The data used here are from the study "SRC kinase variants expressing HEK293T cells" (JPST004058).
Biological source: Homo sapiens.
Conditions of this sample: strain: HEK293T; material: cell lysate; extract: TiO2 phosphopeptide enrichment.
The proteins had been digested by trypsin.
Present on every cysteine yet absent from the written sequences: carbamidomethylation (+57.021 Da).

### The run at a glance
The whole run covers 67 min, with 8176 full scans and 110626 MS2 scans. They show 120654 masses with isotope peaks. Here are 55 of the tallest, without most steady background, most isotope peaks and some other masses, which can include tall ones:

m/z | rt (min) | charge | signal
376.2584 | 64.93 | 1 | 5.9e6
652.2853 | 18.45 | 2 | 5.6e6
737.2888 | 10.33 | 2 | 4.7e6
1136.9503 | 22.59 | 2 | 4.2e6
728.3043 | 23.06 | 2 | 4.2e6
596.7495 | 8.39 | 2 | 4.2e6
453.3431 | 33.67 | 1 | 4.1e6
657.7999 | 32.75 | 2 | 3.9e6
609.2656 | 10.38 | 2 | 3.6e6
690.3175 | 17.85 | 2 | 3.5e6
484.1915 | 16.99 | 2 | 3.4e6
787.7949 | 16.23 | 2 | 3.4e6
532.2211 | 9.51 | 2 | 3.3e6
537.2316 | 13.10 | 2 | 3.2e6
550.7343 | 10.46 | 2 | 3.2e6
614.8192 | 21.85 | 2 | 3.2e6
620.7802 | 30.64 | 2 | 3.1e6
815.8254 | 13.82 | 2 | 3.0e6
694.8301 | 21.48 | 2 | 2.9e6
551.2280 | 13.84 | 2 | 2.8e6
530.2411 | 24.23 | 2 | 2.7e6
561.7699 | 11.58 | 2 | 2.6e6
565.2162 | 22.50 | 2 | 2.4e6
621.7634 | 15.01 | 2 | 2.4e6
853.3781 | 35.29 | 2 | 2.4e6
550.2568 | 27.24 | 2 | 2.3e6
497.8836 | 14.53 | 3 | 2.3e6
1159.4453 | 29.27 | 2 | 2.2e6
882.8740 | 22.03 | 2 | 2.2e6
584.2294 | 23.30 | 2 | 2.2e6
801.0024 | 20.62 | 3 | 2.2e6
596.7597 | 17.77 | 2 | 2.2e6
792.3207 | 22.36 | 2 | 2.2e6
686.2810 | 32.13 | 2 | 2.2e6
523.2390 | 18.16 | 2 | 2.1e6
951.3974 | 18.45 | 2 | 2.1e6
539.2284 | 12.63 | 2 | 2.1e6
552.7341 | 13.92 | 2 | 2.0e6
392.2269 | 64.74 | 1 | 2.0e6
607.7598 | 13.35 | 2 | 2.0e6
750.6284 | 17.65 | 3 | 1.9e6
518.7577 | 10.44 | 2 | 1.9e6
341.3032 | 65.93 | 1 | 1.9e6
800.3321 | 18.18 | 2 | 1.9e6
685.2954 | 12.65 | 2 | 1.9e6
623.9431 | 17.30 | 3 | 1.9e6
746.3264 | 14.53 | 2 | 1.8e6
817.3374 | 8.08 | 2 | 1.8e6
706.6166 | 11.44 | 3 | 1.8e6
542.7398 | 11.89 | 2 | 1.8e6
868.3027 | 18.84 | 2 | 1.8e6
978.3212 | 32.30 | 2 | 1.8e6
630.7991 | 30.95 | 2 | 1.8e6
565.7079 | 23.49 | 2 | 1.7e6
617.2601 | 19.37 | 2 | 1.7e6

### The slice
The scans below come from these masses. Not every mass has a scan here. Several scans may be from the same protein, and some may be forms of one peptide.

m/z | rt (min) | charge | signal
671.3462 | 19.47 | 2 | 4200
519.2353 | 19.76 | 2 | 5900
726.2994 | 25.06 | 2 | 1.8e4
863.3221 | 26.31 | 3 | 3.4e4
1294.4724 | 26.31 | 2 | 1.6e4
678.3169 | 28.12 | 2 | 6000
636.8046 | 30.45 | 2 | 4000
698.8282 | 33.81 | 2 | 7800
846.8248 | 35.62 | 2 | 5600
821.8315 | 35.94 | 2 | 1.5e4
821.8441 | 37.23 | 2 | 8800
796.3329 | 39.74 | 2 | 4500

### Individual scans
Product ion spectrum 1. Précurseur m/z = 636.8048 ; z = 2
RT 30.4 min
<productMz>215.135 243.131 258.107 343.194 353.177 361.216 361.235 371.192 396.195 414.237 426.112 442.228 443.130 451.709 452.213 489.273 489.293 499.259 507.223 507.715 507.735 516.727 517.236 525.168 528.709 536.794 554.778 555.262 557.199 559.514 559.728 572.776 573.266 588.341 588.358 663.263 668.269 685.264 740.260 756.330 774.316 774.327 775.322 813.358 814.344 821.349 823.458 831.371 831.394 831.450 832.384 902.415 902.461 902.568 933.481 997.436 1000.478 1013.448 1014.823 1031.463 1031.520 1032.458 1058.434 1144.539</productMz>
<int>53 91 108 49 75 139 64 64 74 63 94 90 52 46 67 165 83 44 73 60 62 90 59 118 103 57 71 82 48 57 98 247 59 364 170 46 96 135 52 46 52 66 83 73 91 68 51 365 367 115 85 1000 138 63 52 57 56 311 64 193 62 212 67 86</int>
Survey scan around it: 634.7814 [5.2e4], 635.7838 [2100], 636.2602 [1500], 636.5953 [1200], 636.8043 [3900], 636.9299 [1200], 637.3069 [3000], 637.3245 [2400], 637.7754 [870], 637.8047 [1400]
Match: GALEAY(ph)VQSVR - almost certain
Source protein: Conserved oligomeric Golgi complex subunit 5 (COG5, Q9UP83)
Fragment matches: {"361.216": "y(3) +SVR", "489.273": "y(4) +Q", "588.341": "y(5) +V", "831.371": "y(6) +Y(ph)", "902.415": "y(7) +A", "451.709": "y(7)²⁺", "1031.463": "y(8) +E", "1144.539": "y(9) +L", "572.776": "y(9)²⁺", "371.192": "b(4)", "442.228": "b(5) +A", "685.264": "b(6) +Y(ph)", "813.358": "y(6)-H2O", "814.344": "y(6)-NH3", "1013.448": "y(8)-H2O", "507.223": "y(8)-H2O²⁺", "507.715": "y(8)-NH3²⁺", "353.177": "b(4)-H2O", "343.194": "a(4)", "414.237": "a(5)", "243.131": "int LE", "557.199": "int LEAY(ph)", "1032.458": "y(8) 13C"}

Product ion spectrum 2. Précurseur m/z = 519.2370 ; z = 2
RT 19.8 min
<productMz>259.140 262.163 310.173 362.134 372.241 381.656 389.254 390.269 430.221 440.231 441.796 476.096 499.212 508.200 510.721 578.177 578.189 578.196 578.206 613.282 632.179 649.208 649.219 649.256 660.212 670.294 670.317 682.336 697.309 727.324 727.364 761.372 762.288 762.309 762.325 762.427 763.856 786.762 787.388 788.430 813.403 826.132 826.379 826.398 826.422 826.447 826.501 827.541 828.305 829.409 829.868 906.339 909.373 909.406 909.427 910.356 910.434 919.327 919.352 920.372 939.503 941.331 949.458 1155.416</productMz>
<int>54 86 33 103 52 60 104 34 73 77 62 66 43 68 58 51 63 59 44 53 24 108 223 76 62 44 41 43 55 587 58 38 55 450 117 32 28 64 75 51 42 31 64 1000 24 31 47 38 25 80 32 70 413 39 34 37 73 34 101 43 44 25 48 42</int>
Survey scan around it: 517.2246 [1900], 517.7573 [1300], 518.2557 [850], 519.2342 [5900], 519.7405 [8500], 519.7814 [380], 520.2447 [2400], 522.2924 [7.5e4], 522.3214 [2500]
Match: KFIAY(ph)CR - highly likely
Source protein: DNA replication licensing factor MCM5 (MCM5, P33992)
Fragment matches: {"578.177": "y(3) +Y(ph)CR", "649.219": "y(4) +A", "762.309": "y(5) +I", "381.656": "y(5)²⁺", "909.373": "y(6) +F", "389.254": "b(3) +KFI", "632.179": "y(4)-NH3", "259.140": "b(2)-NH3", "510.721": "p-NH3²⁺"}

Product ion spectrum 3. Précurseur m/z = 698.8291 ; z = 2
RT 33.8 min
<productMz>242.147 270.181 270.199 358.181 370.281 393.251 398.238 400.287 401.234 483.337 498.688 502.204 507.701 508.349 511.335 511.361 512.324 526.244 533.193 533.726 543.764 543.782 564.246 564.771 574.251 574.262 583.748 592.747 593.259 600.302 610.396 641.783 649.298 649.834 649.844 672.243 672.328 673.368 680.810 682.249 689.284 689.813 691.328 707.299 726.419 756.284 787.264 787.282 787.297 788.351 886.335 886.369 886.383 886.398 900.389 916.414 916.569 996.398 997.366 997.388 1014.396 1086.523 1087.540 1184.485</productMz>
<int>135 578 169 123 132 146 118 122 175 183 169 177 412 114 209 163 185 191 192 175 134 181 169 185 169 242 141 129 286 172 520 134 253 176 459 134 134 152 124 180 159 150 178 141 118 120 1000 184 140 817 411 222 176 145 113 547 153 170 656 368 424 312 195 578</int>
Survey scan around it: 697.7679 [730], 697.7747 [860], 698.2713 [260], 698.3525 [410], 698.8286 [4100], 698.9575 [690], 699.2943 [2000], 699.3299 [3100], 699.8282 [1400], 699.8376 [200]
Match: VLGIQVDTDGS(ph)GR - highly likely; alternatively VLGIQVDT(ph)DGSGR - less likely
Source protein: DNA replication licensing factor MCM5 (MCM5, P33992)
Fragment matches under the best match: {"672.243": "y(6)", "787.264": "y(7) +D", "886.335": "y(8) +V", "1014.396": "y(9) +Q", "507.701": "y(9)²⁺", "564.246": "y(10)²⁺ +I", "1184.485": "y(11) +G", "592.747": "y(11)²⁺", "649.298": "y(12)²⁺ +L", "270.181": "b(3) +VLG", "511.335": "b(5) +IQ", "610.396": "b(6) +V", "358.181": "y(4)-H3PO4", "574.262": "y(6)-H3PO4", "689.284": "y(7)-H3PO4", "788.351": "y(8)-H3PO4", "916.414": "y(9)-H3PO4", "996.398": "y(9)-H2O", "997.366": "y(9)-NH3", "498.688": "y(9)-H2O²⁺", "1086.523": "y(11)-H3PO4", "543.764": "y(11)-H3PO4²⁺", "583.748": "y(11)-H2O²⁺", "600.302": "y(12)-H3PO4²⁺", "649.834": "p-H3PO4²⁺", "689.813": "p-H2O²⁺"}

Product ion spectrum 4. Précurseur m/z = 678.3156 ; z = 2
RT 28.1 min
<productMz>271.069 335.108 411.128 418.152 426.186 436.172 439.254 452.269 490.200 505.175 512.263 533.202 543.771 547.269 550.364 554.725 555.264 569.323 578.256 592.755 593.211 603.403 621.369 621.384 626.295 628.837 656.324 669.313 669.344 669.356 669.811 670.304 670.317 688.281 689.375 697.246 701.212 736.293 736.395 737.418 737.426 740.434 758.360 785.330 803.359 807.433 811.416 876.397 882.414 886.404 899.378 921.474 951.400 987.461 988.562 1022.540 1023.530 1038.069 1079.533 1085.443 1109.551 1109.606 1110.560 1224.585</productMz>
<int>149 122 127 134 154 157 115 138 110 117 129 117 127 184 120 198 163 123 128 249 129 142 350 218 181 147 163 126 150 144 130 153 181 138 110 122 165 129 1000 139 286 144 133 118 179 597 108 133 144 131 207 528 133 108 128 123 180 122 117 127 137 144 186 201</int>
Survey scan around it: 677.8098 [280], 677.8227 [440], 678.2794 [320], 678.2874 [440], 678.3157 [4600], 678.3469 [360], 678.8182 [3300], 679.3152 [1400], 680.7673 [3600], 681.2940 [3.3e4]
Match: MDSTNADALYVR - almost certain
Source protein: DnaJ homolog subfamily C member 7 (DNAJC7, Q99615)
Fragment matches: {"621.369": "y(5)", "736.395": "y(6) +D", "807.433": "y(7) +A", "921.474": "y(8) +N", "1109.551": "y(10) +ST", "1224.585": "y(11) +D", "669.313": "p-H2O²⁺", "418.152": "int DSTN", "669.811": "p-H2O²⁺ 13C", "670.317": "p-H2O²⁺ 13C2", "1110.560": "y(10) 13C"}

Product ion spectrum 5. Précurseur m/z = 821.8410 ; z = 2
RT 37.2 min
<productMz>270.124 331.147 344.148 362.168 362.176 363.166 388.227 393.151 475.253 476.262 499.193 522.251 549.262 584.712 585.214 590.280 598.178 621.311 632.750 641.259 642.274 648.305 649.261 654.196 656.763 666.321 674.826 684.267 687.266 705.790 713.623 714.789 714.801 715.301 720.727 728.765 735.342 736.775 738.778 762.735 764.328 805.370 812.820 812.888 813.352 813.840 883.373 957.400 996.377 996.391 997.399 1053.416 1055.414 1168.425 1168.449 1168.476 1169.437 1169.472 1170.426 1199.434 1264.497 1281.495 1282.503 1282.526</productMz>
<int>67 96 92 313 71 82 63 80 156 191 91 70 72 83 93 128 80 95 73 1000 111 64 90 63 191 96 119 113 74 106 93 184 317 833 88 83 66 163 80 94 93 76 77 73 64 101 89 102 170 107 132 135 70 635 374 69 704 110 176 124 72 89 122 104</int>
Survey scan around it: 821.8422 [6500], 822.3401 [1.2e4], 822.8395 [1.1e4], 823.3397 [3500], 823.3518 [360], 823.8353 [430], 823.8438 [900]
Match: GLCLY(ph)YEDCIEK - highly likely; alternatively GLCLYY(ph)EDCIEK - less likely
Source protein: DnaJ homolog subfamily C member 7 (DNAJC7, Q99615)
Fragment matches under the best match: {"549.262": "y(4)", "1199.434": "y(8)", "656.763": "y(9)²⁺ +L", "736.775": "y(10)²⁺ +C", "331.147": "b(3) +GLC", "687.266": "b(5) +LY(ph)", "812.820": "p-H2O²⁺"}

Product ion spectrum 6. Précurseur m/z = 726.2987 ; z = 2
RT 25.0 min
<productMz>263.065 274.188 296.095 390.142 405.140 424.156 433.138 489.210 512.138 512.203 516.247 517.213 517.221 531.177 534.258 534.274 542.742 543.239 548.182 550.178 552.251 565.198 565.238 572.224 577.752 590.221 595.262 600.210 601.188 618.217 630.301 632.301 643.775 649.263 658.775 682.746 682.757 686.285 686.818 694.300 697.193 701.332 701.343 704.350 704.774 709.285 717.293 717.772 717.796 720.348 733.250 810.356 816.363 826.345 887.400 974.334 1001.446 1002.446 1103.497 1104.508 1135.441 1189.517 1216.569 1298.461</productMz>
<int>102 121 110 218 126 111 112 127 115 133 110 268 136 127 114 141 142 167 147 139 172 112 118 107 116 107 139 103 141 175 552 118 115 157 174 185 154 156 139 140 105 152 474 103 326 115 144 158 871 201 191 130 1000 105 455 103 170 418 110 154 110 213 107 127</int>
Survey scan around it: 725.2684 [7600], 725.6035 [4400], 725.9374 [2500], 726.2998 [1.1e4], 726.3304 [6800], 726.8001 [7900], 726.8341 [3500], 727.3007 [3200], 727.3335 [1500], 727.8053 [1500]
Match: M(ox)DSTNADALY(ph)VR - almost certain
Source protein: DnaJ homolog subfamily C member 7 (DNAJC7, Q99615)
Fragment matches: {"274.188": "y(2) +VR", "517.221": "y(3) +Y(ph)", "630.301": "y(4) +L", "701.343": "y(5) +A", "816.363": "y(6) +D", "887.400": "y(7) +A", "1001.446": "y(8) +N", "1189.517": "y(10) +ST", "595.262": "y(10)²⁺", "263.065": "b(2) +M(ox)D", "565.198": "b(5) +STN", "542.742": "y(9)-H2O²⁺", "543.239": "y(9)-NH3²⁺", "643.775": "y(11)-H2O²⁺", "433.138": "b(4)-H2O", "618.217": "b(6)-H2O", "733.250": "b(7)-H2O", "694.300": "p-CH4SO²⁺", "717.293": "p-H2O²⁺", "717.772": "p-NH3²⁺"}

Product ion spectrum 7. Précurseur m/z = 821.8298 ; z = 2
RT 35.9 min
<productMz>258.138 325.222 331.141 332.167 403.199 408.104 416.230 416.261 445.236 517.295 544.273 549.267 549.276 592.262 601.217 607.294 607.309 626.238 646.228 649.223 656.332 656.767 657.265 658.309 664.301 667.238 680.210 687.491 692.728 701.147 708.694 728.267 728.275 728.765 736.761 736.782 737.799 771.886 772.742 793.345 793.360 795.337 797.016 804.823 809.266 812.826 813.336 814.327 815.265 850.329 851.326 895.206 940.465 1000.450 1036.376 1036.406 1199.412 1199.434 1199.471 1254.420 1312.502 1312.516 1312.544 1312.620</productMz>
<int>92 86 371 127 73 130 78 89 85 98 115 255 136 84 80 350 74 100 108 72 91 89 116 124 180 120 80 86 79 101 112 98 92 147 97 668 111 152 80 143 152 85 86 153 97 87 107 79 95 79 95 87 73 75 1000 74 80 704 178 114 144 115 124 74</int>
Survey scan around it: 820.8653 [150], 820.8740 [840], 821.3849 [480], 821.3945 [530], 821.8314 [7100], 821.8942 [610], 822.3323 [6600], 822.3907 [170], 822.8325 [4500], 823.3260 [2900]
Same precursor as scan 5. A modification may sit on another residue here, which would move the fragments between the two sites. Recurring here: scan 5's b(3), y(4), y(8), y(9)²⁺ and y(10)²⁺.
Match: GLCLYY(ph)EDCIEK - almost certain
Source protein: DnaJ homolog subfamily C member 7 (DNAJC7, Q99615)
Fragment matches: {"549.267": "y(4)", "664.301": "y(5) +D", "793.345": "y(6) +E", "1036.376": "y(7) +Y(ph)", "1199.434": "y(8) +Y", "1312.516": "y(9) +L", "656.767": "y(9)²⁺", "736.782": "y(10)²⁺ +C", "331.141": "b(3) +GLC", "607.294": "b(5) +LY", "850.329": "b(6) +Y(ph)", "1254.420": "b(9) +EDC", "728.267": "y(10)-NH3²⁺", "812.826": "p-H2O²⁺", "813.336": "p-NH3²⁺", "657.265": "y(9)²⁺ 13C", "728.765": "y(10)-NH3²⁺ 13C"}

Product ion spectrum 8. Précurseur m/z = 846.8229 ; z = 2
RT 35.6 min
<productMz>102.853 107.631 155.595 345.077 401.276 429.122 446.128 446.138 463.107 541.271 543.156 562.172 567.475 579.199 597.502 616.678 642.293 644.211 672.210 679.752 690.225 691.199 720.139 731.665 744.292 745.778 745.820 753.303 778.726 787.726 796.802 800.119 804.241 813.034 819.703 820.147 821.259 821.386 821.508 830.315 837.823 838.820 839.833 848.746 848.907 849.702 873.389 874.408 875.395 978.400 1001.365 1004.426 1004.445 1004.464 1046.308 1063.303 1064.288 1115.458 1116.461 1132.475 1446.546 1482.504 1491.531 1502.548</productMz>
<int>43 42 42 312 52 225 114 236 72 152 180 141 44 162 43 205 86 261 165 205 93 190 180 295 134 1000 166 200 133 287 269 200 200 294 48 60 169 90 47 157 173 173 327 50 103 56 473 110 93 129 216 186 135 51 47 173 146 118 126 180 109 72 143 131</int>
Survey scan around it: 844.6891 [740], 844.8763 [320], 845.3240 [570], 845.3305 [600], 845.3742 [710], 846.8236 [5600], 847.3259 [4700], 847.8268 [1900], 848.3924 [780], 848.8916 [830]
Match: TTY(ph)DQMY(ph)NDLLR - highly likely; alternatively TT(ph)YDQMY(ph)NDLLR - less likely; alternatively T(ph)TYDQMY(ph)NDLLR - less likely
Source protein: RNA polymerase II subunit A C-terminal domain phosphatase SSU72 (SSU72, Q9NP77)
Fragment matches under the best match: {"873.389": "y(6)", "1004.426": "y(7) +M", "1132.475": "y(8) +Q", "745.778": "y(10)²⁺ +Y(ph)D", "446.128": "b(3) +TTY(ph)", "1063.303": "b(7)", "1115.458": "y(8)-NH3", "543.156": "b(4)-H2O", "837.823": "p-H2O²⁺", "1116.461": "y(8)-NH3 13C"}

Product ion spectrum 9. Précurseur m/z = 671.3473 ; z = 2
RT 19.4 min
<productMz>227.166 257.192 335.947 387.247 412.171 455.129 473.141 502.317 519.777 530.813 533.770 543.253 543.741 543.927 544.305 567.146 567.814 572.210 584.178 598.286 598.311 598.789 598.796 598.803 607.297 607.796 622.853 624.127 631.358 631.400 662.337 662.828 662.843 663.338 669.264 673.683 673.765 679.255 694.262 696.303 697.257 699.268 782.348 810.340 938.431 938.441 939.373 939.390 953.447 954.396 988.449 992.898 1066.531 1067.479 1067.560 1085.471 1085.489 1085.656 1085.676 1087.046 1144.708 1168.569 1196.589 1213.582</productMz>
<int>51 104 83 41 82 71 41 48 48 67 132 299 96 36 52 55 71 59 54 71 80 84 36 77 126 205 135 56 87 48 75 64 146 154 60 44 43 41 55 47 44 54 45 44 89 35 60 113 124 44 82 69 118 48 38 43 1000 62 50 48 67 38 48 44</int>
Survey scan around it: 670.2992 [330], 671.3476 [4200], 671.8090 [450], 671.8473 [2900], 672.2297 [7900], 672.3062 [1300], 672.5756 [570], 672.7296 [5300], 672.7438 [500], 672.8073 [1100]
Match: KKPNY(ph)ELLEK - almost certain
Source protein: Cyclin-L1 (CCNL1, Q9UK58)
Fragment matches: {"502.317": "y(4)", "631.358": "y(5) +E", "988.449": "y(7) +NY(ph)", "1085.489": "y(8) +P", "543.253": "y(8)²⁺", "1213.582": "y(9) +K", "607.297": "y(9)²⁺", "953.447": "b(7)", "1066.531": "b(8) +L", "533.770": "b(8)²⁺", "598.286": "b(9)²⁺ +E", "1067.479": "y(8)-H2O", "598.789": "y(9)-NH3²⁺", "412.171": "b(6)-NH3²⁺", "662.337": "p-H2O²⁺", "662.828": "p-NH3²⁺", "455.129": "int PNY(ph)", "584.178": "int PNY(ph)E", "697.257": "int PNY(ph)EL", "810.340": "int PNY(ph)ELL"}

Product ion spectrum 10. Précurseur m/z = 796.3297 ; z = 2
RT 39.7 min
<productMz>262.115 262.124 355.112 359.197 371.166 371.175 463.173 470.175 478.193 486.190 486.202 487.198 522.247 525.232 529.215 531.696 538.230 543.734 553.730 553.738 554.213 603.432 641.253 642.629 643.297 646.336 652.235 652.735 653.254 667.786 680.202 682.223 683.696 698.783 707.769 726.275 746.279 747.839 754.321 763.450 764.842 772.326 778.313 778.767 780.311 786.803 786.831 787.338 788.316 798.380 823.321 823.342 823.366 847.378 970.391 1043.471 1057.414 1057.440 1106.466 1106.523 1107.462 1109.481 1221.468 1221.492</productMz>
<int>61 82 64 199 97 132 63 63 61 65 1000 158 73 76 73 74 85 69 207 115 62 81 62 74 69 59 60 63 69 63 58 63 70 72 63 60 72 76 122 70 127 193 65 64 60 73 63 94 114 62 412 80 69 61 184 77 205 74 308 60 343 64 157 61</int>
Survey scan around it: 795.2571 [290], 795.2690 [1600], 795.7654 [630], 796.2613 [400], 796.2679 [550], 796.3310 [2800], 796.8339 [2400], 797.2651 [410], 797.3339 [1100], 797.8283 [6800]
Match: CPLDPY(ph)FIM(ox)PDK - highly likely
Source protein: DNA replication licensing factor MCM5 (MCM5, P33992)
Fragment matches: {"359.197": "y(3) +PDK", "1106.466": "y(8)", "553.738": "y(8)²⁺", "1221.492": "y(9) +D", "667.786": "y(10)²⁺ +L", "371.175": "b(3) +CPL", "486.202": "b(4) +D", "1107.462": "y(8) 13C"}

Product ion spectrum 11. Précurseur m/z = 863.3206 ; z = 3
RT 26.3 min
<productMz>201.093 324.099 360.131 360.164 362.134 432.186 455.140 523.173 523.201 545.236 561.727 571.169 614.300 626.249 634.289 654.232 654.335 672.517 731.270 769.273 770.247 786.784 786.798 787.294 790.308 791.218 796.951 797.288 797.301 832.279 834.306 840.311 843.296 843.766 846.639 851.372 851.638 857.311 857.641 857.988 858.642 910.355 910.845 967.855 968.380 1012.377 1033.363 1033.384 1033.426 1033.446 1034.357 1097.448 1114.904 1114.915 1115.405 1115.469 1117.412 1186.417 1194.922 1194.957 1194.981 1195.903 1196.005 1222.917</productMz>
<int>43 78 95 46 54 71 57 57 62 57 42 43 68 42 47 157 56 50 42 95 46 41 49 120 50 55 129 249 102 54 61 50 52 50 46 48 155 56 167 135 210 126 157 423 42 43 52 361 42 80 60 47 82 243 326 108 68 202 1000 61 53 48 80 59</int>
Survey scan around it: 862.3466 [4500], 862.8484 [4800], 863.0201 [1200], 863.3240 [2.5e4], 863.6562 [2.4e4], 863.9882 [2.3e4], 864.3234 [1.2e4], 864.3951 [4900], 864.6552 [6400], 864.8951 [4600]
Match: AQCYMDTEQY(ph)EEAVRDY(ph)EK - highly likely
Source protein: DnaJ homolog subfamily C member 7 (DNAJC7, Q99615)
Fragment matches: {"790.308": "y(5)", "545.236": "y(8)²⁺ +EAV", "731.270": "y(10)²⁺ +Y(ph)E", "910.355": "y(13)²⁺ +TEQ", "967.855": "y(14)²⁺ +D", "1033.384": "y(15)²⁺ +M", "1114.915": "y(16)²⁺ +Y", "1194.922": "y(17)²⁺ +C", "796.951": "y(17)³⁺", "360.131": "b(3) +AQC", "523.201": "b(4) +Y", "654.232": "b(5) +M", "769.273": "b(6) +D", "786.784": "y(11)-NH3²⁺", "1186.417": "y(17)-NH3²⁺", "857.311": "p-H2O³⁺", "857.641": "p-NH3³⁺", "324.099": "int CY", "455.140": "int CYM", "797.288": "y(17)³⁺ 13C"}

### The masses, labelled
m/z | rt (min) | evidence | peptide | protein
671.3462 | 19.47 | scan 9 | KKPNY(ph)ELLEK | CCNL1
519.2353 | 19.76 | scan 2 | KFIAY(ph)CR | MCM5
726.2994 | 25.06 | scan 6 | M(ox)DSTNADALY(ph)VR | DNAJC7
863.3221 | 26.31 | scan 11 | AQCYMDTEQY(ph)EEAVRDY(ph)EK | DNAJC7
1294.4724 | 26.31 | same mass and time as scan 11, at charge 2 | AQCYMDTEQY(ph)EEAVRDY(ph)EK | DNAJC7
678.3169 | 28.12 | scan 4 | MDSTNADALYVR | DNAJC7
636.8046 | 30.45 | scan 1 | GALEAY(ph)VQSVR | COG5
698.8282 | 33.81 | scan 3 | VLGIQVDTDGS(ph)GR (site uncertain) | MCM5
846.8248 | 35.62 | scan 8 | TTY(ph)DQMY(ph)NDLLR (site uncertain) | SSU72
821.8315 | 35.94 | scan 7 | GLCLYY(ph)EDCIEK | DNAJC7
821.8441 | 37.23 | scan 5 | GLCLY(ph)YEDCIEK (site uncertain) | DNAJC7
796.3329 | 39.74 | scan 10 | CPLDPY(ph)FIM(ox)PDK | MCM5

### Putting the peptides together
- Scans 2, 3 and 10: 3 peptides of DNA replication licensing factor MCM5 (MCM5, P33992). These scans cover residues 207-218, 296-308 and 561-567 of its 734 residues.
- Scans 4, 5, 6, 7 and 11: 3 peptides of DnaJ homolog subfamily C member 7 (DNAJC7, Q99615). These scans cover residues 205-228 and 335-353 of its 494 residues.